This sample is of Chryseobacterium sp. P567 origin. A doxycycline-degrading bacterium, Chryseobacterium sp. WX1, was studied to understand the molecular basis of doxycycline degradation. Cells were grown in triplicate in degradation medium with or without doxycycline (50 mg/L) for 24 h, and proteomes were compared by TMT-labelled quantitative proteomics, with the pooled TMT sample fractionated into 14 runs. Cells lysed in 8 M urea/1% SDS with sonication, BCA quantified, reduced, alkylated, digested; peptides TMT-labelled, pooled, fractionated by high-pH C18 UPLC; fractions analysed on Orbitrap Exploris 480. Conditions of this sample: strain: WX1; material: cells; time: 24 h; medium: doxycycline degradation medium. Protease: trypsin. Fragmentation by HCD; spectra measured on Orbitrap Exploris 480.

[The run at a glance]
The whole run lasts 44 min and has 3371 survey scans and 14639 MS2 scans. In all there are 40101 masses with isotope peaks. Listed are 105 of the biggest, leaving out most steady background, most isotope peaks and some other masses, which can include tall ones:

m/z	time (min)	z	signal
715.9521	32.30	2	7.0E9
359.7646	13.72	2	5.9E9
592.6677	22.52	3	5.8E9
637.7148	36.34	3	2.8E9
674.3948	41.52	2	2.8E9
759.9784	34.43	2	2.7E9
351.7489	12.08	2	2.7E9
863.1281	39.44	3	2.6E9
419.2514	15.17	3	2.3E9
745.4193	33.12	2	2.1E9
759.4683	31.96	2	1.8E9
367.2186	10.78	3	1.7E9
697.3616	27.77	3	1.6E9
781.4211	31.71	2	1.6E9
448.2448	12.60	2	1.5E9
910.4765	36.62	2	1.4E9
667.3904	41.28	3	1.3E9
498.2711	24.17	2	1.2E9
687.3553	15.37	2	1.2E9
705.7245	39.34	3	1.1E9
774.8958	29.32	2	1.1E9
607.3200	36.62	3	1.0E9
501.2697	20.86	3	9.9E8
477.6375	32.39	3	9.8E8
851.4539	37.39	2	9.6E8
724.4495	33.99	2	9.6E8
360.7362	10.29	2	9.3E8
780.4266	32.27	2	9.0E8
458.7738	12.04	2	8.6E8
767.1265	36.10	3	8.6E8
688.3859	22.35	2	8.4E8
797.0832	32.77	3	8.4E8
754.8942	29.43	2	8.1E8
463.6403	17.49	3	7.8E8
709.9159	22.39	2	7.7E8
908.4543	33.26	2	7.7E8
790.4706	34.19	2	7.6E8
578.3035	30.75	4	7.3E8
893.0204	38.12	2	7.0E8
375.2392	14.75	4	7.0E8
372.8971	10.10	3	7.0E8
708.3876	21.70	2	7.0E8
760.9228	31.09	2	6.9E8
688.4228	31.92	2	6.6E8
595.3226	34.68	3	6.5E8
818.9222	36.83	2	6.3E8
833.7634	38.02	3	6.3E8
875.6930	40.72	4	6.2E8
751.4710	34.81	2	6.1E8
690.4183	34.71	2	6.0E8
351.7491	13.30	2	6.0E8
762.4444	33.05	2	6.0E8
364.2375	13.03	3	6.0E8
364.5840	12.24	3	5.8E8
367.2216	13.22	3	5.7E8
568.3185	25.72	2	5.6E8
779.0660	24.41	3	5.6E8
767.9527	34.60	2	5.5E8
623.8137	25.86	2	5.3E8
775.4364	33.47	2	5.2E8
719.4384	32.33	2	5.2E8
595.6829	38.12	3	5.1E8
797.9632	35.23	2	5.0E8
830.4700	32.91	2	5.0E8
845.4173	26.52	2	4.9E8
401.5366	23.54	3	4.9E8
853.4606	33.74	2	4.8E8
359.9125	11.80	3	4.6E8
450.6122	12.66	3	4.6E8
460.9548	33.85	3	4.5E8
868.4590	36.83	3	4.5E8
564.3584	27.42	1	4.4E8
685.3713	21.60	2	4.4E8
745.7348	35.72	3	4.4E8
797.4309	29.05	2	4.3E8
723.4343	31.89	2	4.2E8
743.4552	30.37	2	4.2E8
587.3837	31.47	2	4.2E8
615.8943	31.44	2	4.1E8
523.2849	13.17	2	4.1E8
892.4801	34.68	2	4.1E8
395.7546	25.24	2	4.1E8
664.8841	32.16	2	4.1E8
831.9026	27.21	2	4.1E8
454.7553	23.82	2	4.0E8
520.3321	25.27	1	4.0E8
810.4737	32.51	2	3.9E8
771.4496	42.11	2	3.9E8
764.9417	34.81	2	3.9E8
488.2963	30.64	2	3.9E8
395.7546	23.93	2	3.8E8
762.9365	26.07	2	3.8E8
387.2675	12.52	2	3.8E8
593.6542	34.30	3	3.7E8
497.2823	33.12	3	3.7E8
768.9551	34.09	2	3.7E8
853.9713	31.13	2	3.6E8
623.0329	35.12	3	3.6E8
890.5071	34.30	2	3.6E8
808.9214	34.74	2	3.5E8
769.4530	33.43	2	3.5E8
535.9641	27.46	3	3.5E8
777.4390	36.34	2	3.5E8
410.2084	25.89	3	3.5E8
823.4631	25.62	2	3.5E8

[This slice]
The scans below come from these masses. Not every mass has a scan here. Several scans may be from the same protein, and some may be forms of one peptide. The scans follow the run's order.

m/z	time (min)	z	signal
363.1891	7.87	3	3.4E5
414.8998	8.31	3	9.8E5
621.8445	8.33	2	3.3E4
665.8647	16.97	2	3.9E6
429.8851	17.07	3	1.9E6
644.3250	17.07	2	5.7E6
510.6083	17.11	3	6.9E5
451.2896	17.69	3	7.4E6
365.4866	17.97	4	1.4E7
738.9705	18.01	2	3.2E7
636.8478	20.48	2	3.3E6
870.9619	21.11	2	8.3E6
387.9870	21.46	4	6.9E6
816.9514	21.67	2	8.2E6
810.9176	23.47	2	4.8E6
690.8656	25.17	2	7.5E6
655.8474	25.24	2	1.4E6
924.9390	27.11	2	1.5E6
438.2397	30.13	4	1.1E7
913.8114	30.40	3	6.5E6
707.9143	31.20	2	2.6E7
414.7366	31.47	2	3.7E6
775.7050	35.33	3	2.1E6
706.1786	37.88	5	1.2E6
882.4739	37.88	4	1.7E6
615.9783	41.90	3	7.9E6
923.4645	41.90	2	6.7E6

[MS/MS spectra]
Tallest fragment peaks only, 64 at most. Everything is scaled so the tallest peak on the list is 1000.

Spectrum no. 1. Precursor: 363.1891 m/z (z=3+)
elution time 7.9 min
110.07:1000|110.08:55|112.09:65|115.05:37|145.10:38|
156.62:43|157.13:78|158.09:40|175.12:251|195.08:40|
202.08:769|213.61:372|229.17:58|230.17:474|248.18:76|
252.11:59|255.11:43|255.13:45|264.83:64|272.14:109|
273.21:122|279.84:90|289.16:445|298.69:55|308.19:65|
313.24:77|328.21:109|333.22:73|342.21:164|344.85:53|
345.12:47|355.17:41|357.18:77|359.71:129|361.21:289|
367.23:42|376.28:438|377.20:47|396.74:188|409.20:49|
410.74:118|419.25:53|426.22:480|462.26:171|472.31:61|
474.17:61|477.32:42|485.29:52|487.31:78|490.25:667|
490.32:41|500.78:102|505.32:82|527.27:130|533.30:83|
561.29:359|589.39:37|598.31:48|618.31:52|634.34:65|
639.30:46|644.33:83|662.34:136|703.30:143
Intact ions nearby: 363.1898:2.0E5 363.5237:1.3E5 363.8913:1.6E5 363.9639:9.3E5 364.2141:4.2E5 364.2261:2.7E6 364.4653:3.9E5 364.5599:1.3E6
Match: (+229.16)-MEATHNR (confidence 99%)
Ion assignments:
110.07: Imm-H
112.09: Imm-R-NH3
158.09: y1-NH3
175.12: y1
213.61: y3++
230.17: cleaved tag
252.11: int. HN
255.13: y4-H2O++
272.14: y2-NH3
289.16: y2
333.22: a1
355.17: y6-H2O++
357.18: prec-H2O+++
361.21: b1
409.20: y3-NH3
426.22: y3
462.26: a2
490.25: b2
527.27: y4
533.30: a3
561.29: b3
598.31: y5
634.34: a4
644.33: b4-H2O
662.34: b4

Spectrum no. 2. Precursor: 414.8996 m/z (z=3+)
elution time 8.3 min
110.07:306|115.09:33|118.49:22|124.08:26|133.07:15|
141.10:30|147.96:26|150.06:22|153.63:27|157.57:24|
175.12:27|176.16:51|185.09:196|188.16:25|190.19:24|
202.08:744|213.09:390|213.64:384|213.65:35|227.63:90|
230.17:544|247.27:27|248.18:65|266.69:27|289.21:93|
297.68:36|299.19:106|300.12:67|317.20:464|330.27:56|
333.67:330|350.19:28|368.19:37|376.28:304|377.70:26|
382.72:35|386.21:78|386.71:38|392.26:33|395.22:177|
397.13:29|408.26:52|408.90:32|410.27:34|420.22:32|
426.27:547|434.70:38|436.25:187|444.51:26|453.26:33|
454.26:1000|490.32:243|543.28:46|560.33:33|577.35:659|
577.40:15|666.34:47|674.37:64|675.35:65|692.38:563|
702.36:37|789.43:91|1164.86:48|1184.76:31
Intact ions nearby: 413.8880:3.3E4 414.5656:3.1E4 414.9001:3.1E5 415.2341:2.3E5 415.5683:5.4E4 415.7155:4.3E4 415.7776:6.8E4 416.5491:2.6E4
Match: (+229.16)-SHPDSNK(+229.16) (confidence 99%)
Ion assignments:
110.07: Imm-H
185.09: int. PD-CO
213.09: int. PD
227.63: b2++
230.17: cleaved tag
289.21: a1
300.12: int. PDS
317.20: b1
333.67: b4++
368.19: b5-H2O++
376.28: y1
386.21: y5-H2O++
386.71: y5-NH3++
395.22: y5++
408.90: prec-H2O+++
426.27: a2
436.25: b2-H2O
454.26: b2
490.32: y2
560.33: y3-NH3
577.35: y3
666.34: b4
674.37: y4-H2O
675.35: y4-NH3
692.38: y4
789.43: y5

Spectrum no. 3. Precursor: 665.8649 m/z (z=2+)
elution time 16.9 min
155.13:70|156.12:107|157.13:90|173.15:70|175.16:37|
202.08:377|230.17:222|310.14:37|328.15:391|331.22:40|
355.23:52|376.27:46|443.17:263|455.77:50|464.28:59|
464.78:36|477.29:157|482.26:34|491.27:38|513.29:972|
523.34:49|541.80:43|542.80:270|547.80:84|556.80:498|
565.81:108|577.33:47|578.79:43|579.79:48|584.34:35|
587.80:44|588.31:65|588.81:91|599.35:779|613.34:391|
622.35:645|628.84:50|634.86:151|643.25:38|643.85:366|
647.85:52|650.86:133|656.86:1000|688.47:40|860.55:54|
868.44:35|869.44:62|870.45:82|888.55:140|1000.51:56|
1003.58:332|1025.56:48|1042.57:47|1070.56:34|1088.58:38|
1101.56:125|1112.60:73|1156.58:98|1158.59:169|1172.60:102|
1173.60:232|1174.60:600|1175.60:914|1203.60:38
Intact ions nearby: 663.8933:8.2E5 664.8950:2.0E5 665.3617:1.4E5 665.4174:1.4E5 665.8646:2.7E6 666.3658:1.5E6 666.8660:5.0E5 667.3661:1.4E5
Match: (+229.16)-TK(+229.16)AEDSLS and a sodium ion in place of a proton (+21.982 Da), position not fixed by the fragments (confidence 90%)
Ion assignments:
230.17: cleaved tag
331.22: b1
443.17: y4
513.29: b5++
547.80: b6-H2O++
556.80: b6++
613.34: b7++
643.25: y6
656.86: prec-H2O++
688.47: b2
888.55: b4
1000.51: y7
1025.56: b5
1112.60: b6

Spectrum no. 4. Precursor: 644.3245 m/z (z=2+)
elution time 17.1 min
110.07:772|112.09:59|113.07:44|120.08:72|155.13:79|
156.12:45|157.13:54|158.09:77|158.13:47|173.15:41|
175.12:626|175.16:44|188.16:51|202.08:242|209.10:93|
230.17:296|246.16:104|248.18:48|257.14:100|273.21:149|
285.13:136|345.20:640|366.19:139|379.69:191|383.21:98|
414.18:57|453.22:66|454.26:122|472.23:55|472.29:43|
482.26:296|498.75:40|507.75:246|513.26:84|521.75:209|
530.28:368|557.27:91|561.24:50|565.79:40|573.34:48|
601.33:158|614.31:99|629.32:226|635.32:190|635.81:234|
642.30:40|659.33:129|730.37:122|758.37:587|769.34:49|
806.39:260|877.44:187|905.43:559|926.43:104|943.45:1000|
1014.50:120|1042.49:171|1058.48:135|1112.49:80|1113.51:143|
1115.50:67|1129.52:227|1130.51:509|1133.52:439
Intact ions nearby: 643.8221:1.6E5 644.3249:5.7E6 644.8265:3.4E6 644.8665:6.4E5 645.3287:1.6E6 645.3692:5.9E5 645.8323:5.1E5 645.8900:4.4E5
Match: (+229.16)-DHFEFHAR (confidence 99%)
Ion assignments:
110.07: Imm-H
112.09: Imm-R-NH3
120.08: Imm-F
158.09: y1-NH3
175.12: y1
209.10: int. HA
230.17: cleaved tag
246.16: y2
257.14: int. HF-CO
285.13: int. HF
345.20: b1
366.19: y3-NH3
379.69: b4++
383.21: y3
414.18: int. HFE
453.22: b5++
454.26: a2
472.23: y7++
482.26: b2
513.26: y4-NH3
521.75: b6++
530.28: y4
557.27: b7++
561.24: int. HFEF
601.33: a3
629.32: b3
635.32: prec-H2O++
635.81: prec-NH3++
642.30: y5-NH3
659.33: y5
730.37: a4
758.37: b4
806.39: y6
877.44: a5
905.43: b5
926.43: y7-NH3
943.45: y7
1014.50: a6
1042.49: b6

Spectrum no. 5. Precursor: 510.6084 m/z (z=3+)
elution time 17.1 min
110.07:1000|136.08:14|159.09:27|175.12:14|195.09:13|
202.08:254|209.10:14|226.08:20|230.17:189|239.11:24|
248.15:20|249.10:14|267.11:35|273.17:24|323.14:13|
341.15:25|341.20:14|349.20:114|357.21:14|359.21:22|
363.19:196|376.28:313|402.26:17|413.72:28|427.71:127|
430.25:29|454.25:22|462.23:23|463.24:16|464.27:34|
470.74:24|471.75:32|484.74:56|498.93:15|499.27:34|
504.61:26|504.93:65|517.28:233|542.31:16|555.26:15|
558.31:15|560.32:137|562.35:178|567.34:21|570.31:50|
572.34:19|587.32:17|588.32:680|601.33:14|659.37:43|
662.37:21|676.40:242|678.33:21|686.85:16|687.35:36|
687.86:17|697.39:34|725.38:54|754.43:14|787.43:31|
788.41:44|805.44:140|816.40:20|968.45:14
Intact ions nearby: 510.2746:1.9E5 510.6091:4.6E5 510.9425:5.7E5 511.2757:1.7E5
Match: (+229.16)-EASAHENWK(+229.16) (confidence 99%)
Ion assignments:
110.07: Imm-H
159.09: Imm-W
209.10: int. AH
230.17: cleaved tag
239.11: int. HE-CO
249.10: int. HE-H2O
267.11: int. HE
273.17: y2-NH3++
359.21: b1
363.19: b5++
376.28: y1
402.26: a2
427.71: b6++
430.25: b2
463.24: y5-NH3++
471.75: y5++
484.74: b7++
499.27: b3-H2O
504.61: prec-H2O+++
504.93: prec-NH3+++
517.28: b3
560.32: a4
562.35: y2
570.31: b4-H2O
588.32: b4
659.37: y3-NH3
676.40: y3
697.39: a5
725.38: b5
787.43: y4-H2O
788.41: y4-NH3
805.44: y4
968.45: b7

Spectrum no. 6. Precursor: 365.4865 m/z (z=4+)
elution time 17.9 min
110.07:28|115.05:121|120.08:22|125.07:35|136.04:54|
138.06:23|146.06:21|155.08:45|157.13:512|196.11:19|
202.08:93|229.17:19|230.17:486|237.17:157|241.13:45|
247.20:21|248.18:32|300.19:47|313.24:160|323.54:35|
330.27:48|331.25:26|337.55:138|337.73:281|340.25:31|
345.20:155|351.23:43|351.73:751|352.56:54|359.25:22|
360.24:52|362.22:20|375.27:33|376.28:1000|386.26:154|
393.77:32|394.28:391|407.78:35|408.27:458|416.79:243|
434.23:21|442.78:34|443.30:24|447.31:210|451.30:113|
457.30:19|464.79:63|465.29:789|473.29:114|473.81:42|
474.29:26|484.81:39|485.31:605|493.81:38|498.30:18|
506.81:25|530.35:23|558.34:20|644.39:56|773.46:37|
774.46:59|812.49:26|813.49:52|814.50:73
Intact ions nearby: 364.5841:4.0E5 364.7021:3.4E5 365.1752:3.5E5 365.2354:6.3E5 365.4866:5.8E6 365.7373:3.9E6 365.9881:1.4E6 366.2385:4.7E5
Match: (+229.16)-DK(+229.16)INT(-18.01)AK(+229.16) (confidence 90%)
Ion assignments:
155.08: int. T(-18.01)A
230.17: cleaved tag
345.20: b1
351.73: b2++
359.25: y1-NH3
376.28: y1
408.27: b3++
447.31: y2
465.29: b4++
498.30: b5-NH3++
506.81: b5++
530.35: y3
644.39: y4

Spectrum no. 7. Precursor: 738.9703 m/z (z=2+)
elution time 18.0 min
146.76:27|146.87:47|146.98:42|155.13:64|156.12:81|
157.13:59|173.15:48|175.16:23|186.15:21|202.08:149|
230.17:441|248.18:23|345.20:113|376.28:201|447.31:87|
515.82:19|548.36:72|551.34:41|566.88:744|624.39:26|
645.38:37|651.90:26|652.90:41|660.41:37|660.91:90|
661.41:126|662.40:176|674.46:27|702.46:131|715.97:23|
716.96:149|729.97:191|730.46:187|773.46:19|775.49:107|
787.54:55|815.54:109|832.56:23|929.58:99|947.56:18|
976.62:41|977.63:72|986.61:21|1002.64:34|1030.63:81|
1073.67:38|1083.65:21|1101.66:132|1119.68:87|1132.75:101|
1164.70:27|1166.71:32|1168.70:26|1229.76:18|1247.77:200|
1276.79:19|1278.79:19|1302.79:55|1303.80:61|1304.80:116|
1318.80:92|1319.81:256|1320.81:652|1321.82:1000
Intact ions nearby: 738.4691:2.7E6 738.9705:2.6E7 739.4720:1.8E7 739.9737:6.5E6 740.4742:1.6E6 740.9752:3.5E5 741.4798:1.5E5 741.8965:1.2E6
Compared with scan 6, this peptide measures about 18.01 Da heavier. Recurring here: that scan's b1, y1 and y2. Shifted by that mass, divided by the ion's charge: that scan's b5++ to 515.82, y3 to 548.36, y4 to 662.40.
Match: (+229.16)-DK(+229.16)INTAK(+229.16) (confidence 99%)
Ion assignments:
230.17: cleaved tag
345.20: b1
376.28: y1
447.31: y2
515.82: b5++
548.36: y3
551.34: b6++
566.88: y6++
645.38: y4-NH3
662.40: y4
674.46: a2
702.46: b2
729.97: prec-H2O++
730.46: prec-NH3++
775.49: y5
787.54: a3
815.54: b3
929.58: b4
1002.64: a5
1030.63: b5
1073.67: a6
1083.65: b6-H2O
1101.66: b6
1132.75: y6

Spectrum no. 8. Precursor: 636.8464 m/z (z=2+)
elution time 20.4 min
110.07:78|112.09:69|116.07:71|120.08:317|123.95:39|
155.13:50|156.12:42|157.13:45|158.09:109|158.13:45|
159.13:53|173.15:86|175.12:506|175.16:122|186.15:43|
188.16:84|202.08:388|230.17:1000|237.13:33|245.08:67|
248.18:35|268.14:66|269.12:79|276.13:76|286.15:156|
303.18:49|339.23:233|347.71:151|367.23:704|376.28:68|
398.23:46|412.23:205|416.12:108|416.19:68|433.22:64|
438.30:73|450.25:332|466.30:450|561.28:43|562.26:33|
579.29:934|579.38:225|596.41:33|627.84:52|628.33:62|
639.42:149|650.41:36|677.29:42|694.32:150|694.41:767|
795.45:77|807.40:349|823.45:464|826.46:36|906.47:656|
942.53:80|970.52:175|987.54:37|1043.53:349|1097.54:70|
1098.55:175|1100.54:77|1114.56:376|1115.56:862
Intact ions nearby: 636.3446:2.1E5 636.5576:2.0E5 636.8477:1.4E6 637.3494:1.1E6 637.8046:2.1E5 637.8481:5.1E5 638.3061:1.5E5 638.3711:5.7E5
Match: (+229.16)-HVIDEFQR (confidence 99%)
Ion assignments:
110.07: Imm-H
112.09: Imm-R-NH3
120.08: Imm-F
158.09: y1-NH3
175.12: y1
230.17: cleaved tag
245.08: int. DE
276.13: int. FQ
286.15: y2-NH3
303.18: y2
339.23: a1
347.71: b4++
367.23: b1
412.23: b5++
433.22: y3-NH3
438.30: a2
450.25: y3
466.30: b2
561.28: y4-H2O
562.26: y4-NH3
579.29: y4
579.38: b3
627.84: prec-H2O++
628.33: prec-NH3++
677.29: y5-NH3
694.32: y5
694.41: b4
795.45: a5
807.40: y6
823.45: b5
906.47: y7
970.52: b6

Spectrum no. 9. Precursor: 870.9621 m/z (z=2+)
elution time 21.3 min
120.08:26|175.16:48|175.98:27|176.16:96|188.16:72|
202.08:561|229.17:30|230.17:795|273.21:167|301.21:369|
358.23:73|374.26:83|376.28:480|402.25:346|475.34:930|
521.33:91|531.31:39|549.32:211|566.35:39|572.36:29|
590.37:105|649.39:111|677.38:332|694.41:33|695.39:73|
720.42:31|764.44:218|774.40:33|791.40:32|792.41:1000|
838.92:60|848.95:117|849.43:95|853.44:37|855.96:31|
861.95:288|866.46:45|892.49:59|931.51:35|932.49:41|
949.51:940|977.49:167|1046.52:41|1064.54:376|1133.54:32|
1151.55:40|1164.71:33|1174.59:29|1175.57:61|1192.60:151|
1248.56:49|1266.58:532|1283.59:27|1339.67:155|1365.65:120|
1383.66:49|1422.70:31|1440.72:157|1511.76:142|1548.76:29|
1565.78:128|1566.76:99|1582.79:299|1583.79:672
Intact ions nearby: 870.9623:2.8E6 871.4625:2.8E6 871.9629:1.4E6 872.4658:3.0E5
Match: (+229.16)-ATFQN(+0.98)GQSSDVK(+229.16) (confidence 99%)
Ion assignments:
120.08: Imm-F
230.17: cleaved tag
273.21: a1
301.21: b1
374.26: a2
376.28: y1
402.25: b2
475.34: y2
521.33: a3
531.31: b3-H2O
549.32: b3
572.36: y3-H2O
590.37: y3
649.39: a4
677.38: b4
764.44: y5
774.40: b5-H2O
792.41: b5
849.43: b6
861.95: prec-H2O++
892.49: y6
931.51: y7-H2O
932.49: y7-NH3
949.51: y7
977.49: b7
1046.52: b8-H2O
1133.54: b9-H2O
1151.55: b9
1174.59: y9-H2O
1175.57: y9-NH3
1192.60: y9
1248.56: b10-H2O
1266.58: b10
1339.67: y10
1365.65: b11
1422.70: y11-H2O
1440.72: y11

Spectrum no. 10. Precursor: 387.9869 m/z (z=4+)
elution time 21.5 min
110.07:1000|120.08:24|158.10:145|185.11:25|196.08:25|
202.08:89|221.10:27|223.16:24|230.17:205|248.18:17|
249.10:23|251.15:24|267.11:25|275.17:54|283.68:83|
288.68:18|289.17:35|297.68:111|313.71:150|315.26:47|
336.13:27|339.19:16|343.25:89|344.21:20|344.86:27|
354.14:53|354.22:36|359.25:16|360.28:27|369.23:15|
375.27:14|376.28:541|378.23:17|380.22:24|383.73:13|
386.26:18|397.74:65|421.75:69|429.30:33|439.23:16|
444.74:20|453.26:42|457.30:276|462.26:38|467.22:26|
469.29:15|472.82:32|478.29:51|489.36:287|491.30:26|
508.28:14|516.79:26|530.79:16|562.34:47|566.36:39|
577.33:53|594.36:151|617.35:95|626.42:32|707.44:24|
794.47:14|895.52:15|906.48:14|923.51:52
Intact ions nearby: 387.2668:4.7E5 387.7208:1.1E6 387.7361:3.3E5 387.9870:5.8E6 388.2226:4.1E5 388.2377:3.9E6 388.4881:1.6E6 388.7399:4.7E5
Match: (+229.16)-INHLSQ(+0.98)HLK(+229.16) (confidence 99%)
Ion assignments:
110.07: Imm-H
223.16: int. HL-CO
230.17: cleaved tag
251.15: int. HL
267.11: int. Q(+0.98)H
288.68: b3-H2O++
289.17: b3-NH3++
297.68: b3++
313.71: y3++
315.26: a1
336.13: int. SQ(+0.98)H-H2O
343.25: b1
354.14: int. SQ(+0.98)H
354.22: b4++
359.25: y1-NH3
376.28: y1
378.23: y4++
383.73: prec-NH3++++
397.74: b5++
421.75: y5++
429.30: a2
453.26: b6-H2O++
457.30: b2
462.26: b6++
467.22: int. HLSQ(+0.98)
469.29: y6-H2O++
478.29: y6++
489.36: y2
530.79: b7++
566.36: a3
577.33: b3-NH3
594.36: b3
626.42: y3
707.44: b4
794.47: b5
895.52: a6
906.48: b6-NH3
923.51: b6

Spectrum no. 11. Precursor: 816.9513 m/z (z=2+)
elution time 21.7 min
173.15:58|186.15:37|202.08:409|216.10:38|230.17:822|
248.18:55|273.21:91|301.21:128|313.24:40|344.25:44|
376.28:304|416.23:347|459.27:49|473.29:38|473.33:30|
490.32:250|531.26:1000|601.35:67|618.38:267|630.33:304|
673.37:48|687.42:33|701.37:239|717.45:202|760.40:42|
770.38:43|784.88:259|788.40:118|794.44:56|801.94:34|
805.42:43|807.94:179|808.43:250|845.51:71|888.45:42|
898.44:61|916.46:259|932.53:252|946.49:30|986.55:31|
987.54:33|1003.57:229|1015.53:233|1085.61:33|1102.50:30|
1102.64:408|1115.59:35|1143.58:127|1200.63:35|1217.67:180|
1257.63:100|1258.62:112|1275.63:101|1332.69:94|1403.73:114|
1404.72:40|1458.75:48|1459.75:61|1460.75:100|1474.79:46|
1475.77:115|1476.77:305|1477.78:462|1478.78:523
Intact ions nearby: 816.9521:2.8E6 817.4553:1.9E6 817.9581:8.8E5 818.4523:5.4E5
Match: (+229.16)-AN(+0.98)DVASQVQNK(+229.16) (confidence 99%)
Ion assignments:
216.10: int. SQ
230.17: cleaved tag
273.21: a1
301.21: b1
376.28: y1
416.23: b2
473.29: y2-NH3
490.32: y2
531.26: b3
601.35: y3-NH3
618.38: y3
630.33: b4
673.37: a5
701.37: b5
717.45: y4
760.40: a6
770.38: b6-H2O
788.40: b6
807.94: prec-H2O++
808.43: prec-NH3++
845.51: y5
898.44: b7-H2O
916.46: b7
932.53: y6
986.55: y7-NH3
987.54: a8
1003.57: y7
1015.53: b8
1085.61: y8-NH3
1102.64: y8
1115.59: a9
1143.58: b9
1200.63: y9-NH3
1217.67: y9
1257.63: b10
1332.69: y10

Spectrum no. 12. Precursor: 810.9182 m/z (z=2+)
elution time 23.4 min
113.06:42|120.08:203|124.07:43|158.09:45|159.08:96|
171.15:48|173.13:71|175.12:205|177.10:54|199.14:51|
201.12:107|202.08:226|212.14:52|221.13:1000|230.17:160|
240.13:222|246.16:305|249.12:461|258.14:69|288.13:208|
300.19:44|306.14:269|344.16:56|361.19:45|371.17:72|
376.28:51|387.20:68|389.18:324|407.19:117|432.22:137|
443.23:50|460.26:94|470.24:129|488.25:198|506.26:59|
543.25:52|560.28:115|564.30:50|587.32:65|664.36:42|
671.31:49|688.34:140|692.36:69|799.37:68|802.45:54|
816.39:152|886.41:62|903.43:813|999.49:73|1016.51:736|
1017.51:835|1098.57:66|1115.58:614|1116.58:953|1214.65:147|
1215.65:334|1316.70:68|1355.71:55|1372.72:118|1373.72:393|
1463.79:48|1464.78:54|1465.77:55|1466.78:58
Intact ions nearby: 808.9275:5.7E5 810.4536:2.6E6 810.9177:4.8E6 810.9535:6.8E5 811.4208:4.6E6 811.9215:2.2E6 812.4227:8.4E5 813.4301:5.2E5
Match: TFGTVVLSQQQGEAR (confidence 99%)
Ion assignments:
120.08: Imm-F
158.09: y1-NH3
159.08: int. GT
171.15: int. VV-CO
173.13: int. TV-CO
175.12: y1
199.14: int. VV
201.12: int. TV
221.13: a2
240.13: int. GTV-H2O
246.16: y2
249.12: b2
258.14: int. GTV
288.13: b3-H2O
300.19: int. TVV
306.14: b3
344.16: int. SQQ
389.18: b4-H2O
407.19: b4
432.22: y4
488.25: b5-H2O
506.26: b5
543.25: y5-NH3
560.28: y5
587.32: b6-H2O
671.31: y6-NH3
688.34: y6
799.37: y7-NH3
816.39: y7
886.41: y8-NH3
903.43: y8
999.49: y9-NH3
1016.51: y9
1017.51: y9 isotope
1115.58: y10
1214.65: y11
1372.72: y13

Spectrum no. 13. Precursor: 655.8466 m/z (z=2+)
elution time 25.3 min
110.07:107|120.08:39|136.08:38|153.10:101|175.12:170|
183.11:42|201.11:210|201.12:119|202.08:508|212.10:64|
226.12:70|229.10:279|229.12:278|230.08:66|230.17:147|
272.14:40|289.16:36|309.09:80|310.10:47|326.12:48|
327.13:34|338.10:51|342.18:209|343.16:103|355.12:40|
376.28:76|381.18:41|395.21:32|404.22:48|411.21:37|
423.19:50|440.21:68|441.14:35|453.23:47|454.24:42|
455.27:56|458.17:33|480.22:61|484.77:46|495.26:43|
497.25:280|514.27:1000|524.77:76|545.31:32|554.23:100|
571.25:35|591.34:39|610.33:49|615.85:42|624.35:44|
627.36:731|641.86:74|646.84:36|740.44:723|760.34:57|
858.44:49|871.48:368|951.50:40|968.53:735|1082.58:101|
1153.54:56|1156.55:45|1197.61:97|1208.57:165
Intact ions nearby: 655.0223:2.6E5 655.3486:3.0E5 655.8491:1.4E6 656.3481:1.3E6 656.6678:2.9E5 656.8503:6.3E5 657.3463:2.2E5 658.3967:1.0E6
Match: IDNPMILPQNR (confidence 99%)
Ion assignments:
175.12: y1
201.11: int. PM-CO
201.12: a2
212.10: int. NP
226.12: int. PQ
229.10: int. PM
229.12: b2
230.08: int. DN
272.14: y2-NH3
289.16: y2
327.13: int. DNP
342.18: int. PMI
343.16: b3
423.19: b4-NH3
440.21: b4
455.27: int. PMIL
458.17: int. DNPM
484.77: y8++
497.25: y4-NH3
514.27: y4
554.23: b5-NH3
571.25: b5
610.33: y5-NH3
627.36: y5
646.84: prec-H2O++
740.44: y6
871.48: y7
951.50: y8-NH3
968.53: y8
1082.58: y9
1197.61: y10

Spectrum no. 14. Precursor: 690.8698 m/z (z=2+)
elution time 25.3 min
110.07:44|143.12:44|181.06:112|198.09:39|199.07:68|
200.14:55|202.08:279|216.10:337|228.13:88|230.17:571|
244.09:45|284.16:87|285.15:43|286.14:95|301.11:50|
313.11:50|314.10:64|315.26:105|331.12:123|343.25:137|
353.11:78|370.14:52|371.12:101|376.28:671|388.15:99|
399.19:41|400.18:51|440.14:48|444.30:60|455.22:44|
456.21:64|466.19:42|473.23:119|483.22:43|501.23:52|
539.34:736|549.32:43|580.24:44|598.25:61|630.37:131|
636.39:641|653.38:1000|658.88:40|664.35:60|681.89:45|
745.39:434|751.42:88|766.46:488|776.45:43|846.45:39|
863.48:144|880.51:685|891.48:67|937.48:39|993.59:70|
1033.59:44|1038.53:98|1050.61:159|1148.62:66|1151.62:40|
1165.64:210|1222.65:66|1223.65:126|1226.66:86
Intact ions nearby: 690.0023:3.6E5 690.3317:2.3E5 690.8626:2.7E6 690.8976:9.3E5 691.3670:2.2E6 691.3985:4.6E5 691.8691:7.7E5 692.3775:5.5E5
Match: SQDGLNLNYK(+229.16) (confidence 99%)
Ion assignments:
198.09: b2-H2O
199.07: b2-NH3
200.14: int. LN-CO
216.10: b2
228.13: int. LN
230.17: cleaved tag
244.09: int. QD
285.15: int. GLN
286.14: int. DGL
301.11: int. QDG
313.11: b3-H2O
314.10: b3-NH3
331.12: b3
370.14: b4-H2O
371.12: b4-NH3
376.28: y1
388.15: b4
400.18: int. DGLN
473.23: a5
483.22: b5-H2O
501.23: b5
539.34: y2
598.25: b6-NH3
653.38: y3
766.46: y4
863.48: y5-NH3
880.51: y5
993.59: y6
1033.59: y7-NH3
1050.61: y7
1148.62: y8-NH3
1165.64: y8

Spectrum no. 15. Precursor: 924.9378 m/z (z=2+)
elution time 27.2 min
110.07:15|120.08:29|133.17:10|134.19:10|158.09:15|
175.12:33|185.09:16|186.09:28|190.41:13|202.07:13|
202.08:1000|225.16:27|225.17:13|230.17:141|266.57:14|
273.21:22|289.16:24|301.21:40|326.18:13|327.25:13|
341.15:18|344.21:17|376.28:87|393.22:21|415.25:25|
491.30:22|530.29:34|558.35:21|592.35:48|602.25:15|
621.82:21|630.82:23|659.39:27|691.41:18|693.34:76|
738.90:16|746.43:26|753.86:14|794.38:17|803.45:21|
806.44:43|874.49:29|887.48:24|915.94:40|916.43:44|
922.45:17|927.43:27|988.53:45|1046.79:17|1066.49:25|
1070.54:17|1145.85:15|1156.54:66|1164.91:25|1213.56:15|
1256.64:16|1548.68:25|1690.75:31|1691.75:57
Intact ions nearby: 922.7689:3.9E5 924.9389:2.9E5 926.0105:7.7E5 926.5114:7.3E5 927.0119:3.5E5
Match: (+229.16)-ANYDTQSGFAFENR (confidence 99%)
Ion assignments:
120.08: Imm-F
158.09: y1-NH3
175.12: y1
230.17: cleaved tag
273.21: a1
289.16: y2
301.21: b1
415.25: b2
693.34: b4
794.38: b5
915.94: prec-H2O++
916.43: prec-NH3++
922.45: b6
927.43: y8
1066.49: b8
1156.54: y10
1548.68: y13

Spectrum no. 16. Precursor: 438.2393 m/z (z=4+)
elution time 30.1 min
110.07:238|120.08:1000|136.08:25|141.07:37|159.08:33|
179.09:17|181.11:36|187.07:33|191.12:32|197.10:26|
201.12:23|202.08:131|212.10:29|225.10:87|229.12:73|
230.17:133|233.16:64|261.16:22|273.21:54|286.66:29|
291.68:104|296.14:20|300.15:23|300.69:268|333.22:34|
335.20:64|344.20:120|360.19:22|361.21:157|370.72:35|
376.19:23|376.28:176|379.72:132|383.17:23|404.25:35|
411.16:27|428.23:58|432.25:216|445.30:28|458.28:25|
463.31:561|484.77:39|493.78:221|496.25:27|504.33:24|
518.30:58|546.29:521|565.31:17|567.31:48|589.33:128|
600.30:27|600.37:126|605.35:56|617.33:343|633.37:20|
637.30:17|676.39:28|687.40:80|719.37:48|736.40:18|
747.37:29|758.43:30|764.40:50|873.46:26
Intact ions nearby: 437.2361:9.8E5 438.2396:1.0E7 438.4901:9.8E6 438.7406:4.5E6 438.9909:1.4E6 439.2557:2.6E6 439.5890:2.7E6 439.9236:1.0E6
Match: (+229.16)-MANAFLDASHSK(+229.16) (confidence 99%)
Ion assignments:
110.07: Imm-H
120.08: Imm-F
141.07: int. AS-H2O
159.08: int. AS
187.07: int. DA
197.10: int. SH-CO
201.12: int. LD-CO
225.10: int. SH
229.12: int. LD
230.17: cleaved tag
233.16: int. FL-CO
261.16: int. FL
291.68: y3-H2O++
296.14: int. ASH
300.15: int. LDA
300.69: y3++
333.22: a1
335.20: y4-H2O++
344.20: y4++
361.21: b1
370.72: y5-H2O++
376.19: int. FLD
376.28: y1
379.72: y5++
383.17: int. ASHS
404.25: a2
411.16: int. DASH
428.23: y6-H2O++
432.25: b2
445.30: y2-H2O
463.31: y2
484.77: y7-H2O++
493.78: y7++
518.30: a3
546.29: b3
567.31: y8++
589.33: a4
600.30: b4-NH3
600.37: y3
617.33: b4
687.40: y4
736.40: a5
747.37: b5-NH3
758.43: y5
764.40: b5
873.46: y6

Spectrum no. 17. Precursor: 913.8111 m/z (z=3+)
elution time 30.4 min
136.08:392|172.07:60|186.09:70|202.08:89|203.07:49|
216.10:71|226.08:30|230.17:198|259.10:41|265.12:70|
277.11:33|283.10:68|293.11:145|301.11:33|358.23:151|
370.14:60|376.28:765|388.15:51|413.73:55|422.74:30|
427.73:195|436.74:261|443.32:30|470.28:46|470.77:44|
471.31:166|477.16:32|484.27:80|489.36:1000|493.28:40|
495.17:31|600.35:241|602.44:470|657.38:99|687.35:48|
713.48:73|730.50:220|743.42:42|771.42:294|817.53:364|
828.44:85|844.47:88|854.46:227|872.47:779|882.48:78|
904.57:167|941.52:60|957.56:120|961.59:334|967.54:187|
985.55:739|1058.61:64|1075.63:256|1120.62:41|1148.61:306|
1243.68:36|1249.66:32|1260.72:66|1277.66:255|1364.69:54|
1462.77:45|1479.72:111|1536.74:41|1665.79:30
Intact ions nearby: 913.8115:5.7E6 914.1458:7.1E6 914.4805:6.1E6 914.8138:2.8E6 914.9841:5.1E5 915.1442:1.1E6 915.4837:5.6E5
Match: (+229.16)-QIEGNTIYESDGQNGSSQILK(+229.16) (confidence 99%)
Ion assignments:
136.08: Imm-Y
172.07: int. GN
186.09: int. GQ
203.07: int. SD
216.10: int. NT
230.17: cleaved tag
259.10: int. NGS
265.12: int. YE-CO
283.10: int. EGN-H2O
293.11: int. YE
301.11: int. EGN
358.23: b1
376.28: y1
388.15: int. SDGQ
443.32: a2
471.31: b2
489.36: y2
495.17: int. YESD
600.35: b3
602.44: y3
657.38: b4
713.48: y4-NH3
730.50: y4
743.42: a5
771.42: b5
817.53: y5
844.47: a6
854.46: b6-H2O
872.47: b6
904.57: y6
957.56: a7
961.59: y7
967.54: b7-H2O
985.55: b7
1058.61: y8-NH3
1075.63: y8
1120.62: a8
1148.61: b8
1243.68: y10-NH3
1249.66: a9
1260.72: y10
1277.66: b9
1364.69: b10
1462.77: y12
1479.72: b11
1536.74: b12

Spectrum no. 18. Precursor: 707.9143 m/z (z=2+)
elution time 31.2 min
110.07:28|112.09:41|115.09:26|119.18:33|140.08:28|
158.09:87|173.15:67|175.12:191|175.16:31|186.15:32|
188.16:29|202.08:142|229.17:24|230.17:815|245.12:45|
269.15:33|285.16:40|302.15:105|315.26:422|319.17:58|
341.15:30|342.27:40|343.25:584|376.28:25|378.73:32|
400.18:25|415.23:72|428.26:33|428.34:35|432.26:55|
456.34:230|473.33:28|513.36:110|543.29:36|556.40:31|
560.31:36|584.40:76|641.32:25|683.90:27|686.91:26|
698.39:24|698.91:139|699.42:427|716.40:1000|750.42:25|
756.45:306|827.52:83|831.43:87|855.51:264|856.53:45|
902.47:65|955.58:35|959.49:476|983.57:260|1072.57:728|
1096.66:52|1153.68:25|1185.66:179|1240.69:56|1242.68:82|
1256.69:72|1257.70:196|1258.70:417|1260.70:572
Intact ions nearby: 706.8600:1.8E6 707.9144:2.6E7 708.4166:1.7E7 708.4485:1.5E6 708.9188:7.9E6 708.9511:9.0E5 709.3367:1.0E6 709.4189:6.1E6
Match: (+229.16)-ILGADGVQIGSR (confidence 99%)
Ion assignments:
112.09: Imm-R-NH3
158.09: y1-NH3
175.12: y1
230.17: cleaved tag
245.12: y2-NH3
285.16: int. GVQ
302.15: y3-NH3
315.26: a1
319.17: y3
343.25: b1
400.18: int. DGVQ
415.23: y4-NH3
428.34: a2
432.26: y4
456.34: b2
513.36: b3
543.29: y5-NH3
556.40: a4
560.31: y5
584.40: b4
698.39: y7-H2O
698.91: prec-H2O++
699.42: b5
716.40: y7
756.45: b6
827.52: a7
831.43: y8
855.51: b7
902.47: y9
955.58: a8
959.49: y10
983.57: b8
1072.57: y11
1096.66: b9
1153.68: b10

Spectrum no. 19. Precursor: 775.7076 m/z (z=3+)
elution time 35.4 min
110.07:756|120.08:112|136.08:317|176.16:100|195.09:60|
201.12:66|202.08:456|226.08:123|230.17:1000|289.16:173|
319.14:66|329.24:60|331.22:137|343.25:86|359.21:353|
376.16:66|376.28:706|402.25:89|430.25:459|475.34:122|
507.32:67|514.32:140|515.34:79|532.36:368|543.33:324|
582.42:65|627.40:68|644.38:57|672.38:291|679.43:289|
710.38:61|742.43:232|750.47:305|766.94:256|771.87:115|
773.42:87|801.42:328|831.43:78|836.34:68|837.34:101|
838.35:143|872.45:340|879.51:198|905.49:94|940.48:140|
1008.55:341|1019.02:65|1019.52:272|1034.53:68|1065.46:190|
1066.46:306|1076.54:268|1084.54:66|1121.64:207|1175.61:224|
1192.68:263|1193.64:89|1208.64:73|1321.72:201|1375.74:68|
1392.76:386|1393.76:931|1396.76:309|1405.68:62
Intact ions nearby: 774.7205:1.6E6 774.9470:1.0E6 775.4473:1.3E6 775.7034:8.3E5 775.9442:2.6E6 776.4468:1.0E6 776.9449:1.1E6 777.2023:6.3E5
Match: (+229.16)-VNAIDYEENQHFFIGHY (confidence 60%); (+229.16)-VNAIDYEENQHFFLGHY (confidence 30%)
The sequence fits with Ile and with Leu.
Ion assignments, taking the likeliest candidate:
110.07: Imm-H
120.08: Imm-F
136.08: Imm-Y
230.17: cleaved tag
319.14: y2
329.24: b1
376.16: y3
514.32: b3
627.40: b4
742.43: b5
771.87: b11++
905.49: b6
1034.53: b7
1405.68: b10

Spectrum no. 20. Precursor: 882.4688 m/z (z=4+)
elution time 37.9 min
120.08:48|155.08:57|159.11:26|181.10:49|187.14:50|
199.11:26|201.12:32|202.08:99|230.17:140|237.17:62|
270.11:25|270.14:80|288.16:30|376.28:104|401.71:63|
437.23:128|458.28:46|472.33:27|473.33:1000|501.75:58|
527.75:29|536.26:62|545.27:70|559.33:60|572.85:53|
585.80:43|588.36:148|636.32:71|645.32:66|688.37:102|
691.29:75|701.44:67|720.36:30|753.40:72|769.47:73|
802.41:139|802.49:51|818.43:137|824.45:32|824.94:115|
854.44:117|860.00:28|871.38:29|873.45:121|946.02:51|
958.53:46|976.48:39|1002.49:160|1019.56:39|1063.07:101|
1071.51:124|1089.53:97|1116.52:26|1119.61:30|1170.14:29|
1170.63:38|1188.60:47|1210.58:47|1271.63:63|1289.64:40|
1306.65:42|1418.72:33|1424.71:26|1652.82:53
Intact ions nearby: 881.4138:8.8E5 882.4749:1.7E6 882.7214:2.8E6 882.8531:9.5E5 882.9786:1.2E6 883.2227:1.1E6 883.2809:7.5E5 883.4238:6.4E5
Match: (+229.16)-EVTENAESVTISFGDK(+229.16)ETTDLTIDPK(+229.16) (confidence 99%)
Ion assignments:
120.08: Imm-F
201.12: int. VT
230.17: cleaved tag
237.17: y2++
270.14: int. SVT-H2O
288.16: int. SVT
376.28: y1
458.28: b2
473.33: y2
559.33: b3
588.36: y3
688.37: b4
701.44: y4
802.41: b5
802.49: y5
860.00: y11++
873.45: b6
946.02: y13++
1002.49: b7
1019.56: y14++
1063.07: y15++
1071.51: b8-H2O
1089.53: b8
1119.61: y16++
1170.14: y17++
1188.60: b9
1271.63: b10-H2O
1289.64: b10
1306.65: b20++

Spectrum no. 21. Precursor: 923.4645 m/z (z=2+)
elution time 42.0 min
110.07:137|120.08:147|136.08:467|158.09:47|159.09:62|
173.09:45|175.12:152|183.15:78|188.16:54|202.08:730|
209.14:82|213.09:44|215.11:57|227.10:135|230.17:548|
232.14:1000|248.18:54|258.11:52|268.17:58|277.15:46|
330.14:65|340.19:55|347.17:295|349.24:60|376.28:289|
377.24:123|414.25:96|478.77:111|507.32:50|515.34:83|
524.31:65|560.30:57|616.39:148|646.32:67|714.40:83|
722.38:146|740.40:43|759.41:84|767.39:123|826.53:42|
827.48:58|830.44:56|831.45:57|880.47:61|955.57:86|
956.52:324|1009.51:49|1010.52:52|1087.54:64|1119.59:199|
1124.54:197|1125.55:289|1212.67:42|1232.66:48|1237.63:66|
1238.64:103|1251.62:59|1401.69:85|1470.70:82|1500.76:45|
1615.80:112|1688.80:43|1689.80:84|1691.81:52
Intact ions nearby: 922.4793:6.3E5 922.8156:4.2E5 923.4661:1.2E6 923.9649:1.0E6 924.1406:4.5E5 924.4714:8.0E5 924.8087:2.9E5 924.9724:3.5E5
Match: (+229.16)-FFNELEDIYVN(+0.98)GR (confidence 99%)
Ion assignments:
120.08: Imm-F
136.08: Imm-Y
158.09: y1-NH3
175.12: y1
215.11: y2-NH3
230.17: cleaved tag
232.14: y2
330.14: y3-NH3
347.17: y3
349.24: a1
377.24: b1
524.31: b2
722.38: y6
767.39: b4
880.47: b5
1009.51: b6
1010.52: b6 isotope
1124.54: b7
1237.63: b8

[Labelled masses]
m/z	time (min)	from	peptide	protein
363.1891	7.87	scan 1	(+229.16)-MEATHNR	Nitronate monooxygenase (A0A411DU54)
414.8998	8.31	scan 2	(+229.16)-SHPDSNK(+229.16)	Peptidase (A0A411DNG6)
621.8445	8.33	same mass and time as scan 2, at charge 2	(+229.16)-SHPDSNK(+229.16)	Peptidase (A0A411DNG6)
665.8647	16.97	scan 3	(+229.16)-TK(+229.16)AEDSLS and a sodium ion in place of a proton (+21.982 Da), position not fixed by the fragments	YtxH domain-containing protein (A0A1Z3W0W3)
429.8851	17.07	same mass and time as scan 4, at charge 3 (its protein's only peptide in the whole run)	(+229.16)-DHFEFHAR	TerB family tellurite resistance protein (A0A1Z3VXM0) (rests on one peptide)
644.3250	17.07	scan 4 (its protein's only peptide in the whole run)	(+229.16)-DHFEFHAR	TerB family tellurite resistance protein (A0A1Z3VXM0) (rests on one peptide)
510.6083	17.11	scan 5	(+229.16)-EASAHENWK(+229.16)	Nitronate monooxygenase (A0A411DU54)
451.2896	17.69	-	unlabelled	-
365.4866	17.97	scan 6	(+229.16)-DK(+229.16)INT(-18.01)AK(+229.16)	YtxH domain-containing protein (A0A1Z3W0W3)
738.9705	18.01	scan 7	(+229.16)-DK(+229.16)INTAK(+229.16)	YtxH domain-containing protein (A0A1Z3W0W3)
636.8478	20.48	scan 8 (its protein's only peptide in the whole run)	(+229.16)-HVIDEFQR	mutL (rests on one peptide)
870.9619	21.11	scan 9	(+229.16)-ATFQN(+0.98)GQSSDVK(+229.16)	sprA
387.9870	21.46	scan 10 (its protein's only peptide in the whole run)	(+229.16)-INHLSQ(+0.98)HLK(+229.16)	rpsO (rests on one peptide)
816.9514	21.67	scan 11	(+229.16)-AN(+0.98)DVASQVQNK(+229.16)	YtxH domain-containing protein (A0A1Z3W0W3)
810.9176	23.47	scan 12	TFGTVVLSQQQGEAR	sprA
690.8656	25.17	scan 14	SQDGLNLNYK(+229.16)	Peptidase (A0A411DNG6)
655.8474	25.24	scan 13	IDNPMILPQNR	sprA
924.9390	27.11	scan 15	(+229.16)-ANYDTQSGFAFENR	sprA
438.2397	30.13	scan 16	(+229.16)-MANAFLDASHSK(+229.16)	Peptidase (A0A411DNG6)
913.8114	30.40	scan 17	(+229.16)-QIEGNTIYESDGQNGSSQILK(+229.16)	Glutamine cyclotransferase (A0A411DII5)
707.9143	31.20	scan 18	(+229.16)-ILGADGVQIGSR	Nitronate monooxygenase (A0A411DU54)
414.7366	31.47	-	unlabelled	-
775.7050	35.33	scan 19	(+229.16)-VNAIDYEENQHFFIGHY (I or L uncertain)	sprA
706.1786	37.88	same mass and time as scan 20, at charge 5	(+229.16)-EVTENAESVTISFGDK(+229.16)ETTDLTIDPK(+229.16)	Glutamine cyclotransferase (A0A411DII5)
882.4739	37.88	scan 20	(+229.16)-EVTENAESVTISFGDK(+229.16)ETTDLTIDPK(+229.16)	Glutamine cyclotransferase (A0A411DII5)
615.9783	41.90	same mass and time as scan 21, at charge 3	(+229.16)-FFNELEDIYVN(+0.98)GR	Nitronate monooxygenase (A0A411DU54)
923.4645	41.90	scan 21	(+229.16)-FFNELEDIYVN(+0.98)GR	Nitronate monooxygenase (A0A411DU54)

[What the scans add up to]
- Scans 1, 5, 18 and 21: 4 peptides of Nitronate monooxygenase (EU348_16515, A0A411DU54, Chryseobacterium indologenes). These scans cover residues 1-7, 187-198, 204-212 and 240-252 of its 314 residues.
- Scans 2, 14 and 16: 3 peptides of Peptidase (EU348_12010, A0A411DNG6, Chryseobacterium indologenes). These scans cover residues 82-91, 174-185 and 234-240 of its 270 residues.
- Scans 3, 6, 7 and 11: 3 peptides of YtxH domain-containing protein (EG352_04570, A0A1Z3W0W3, Chryseobacterium indologenes). These scans cover residues 35-41, 55-65 and 71-78 of its 78 residues.
- Scans 9, 12, 13, 15 and 19: 5 peptides of Cell surface protein SprA (sprA, A0A411DU86, Chryseobacterium indologenes). These scans cover residues 136-146, 173-186, 255-269, 284-300 and 1149-1160 of its 2347 residues.
- Scans 17 and 20: 2 peptides of Glutamine cyclotransferase (EU348_03015, A0A411DII5, Chryseobacterium indologenes). These scans cover residues 51-76 and 134-154 of its 340 residues.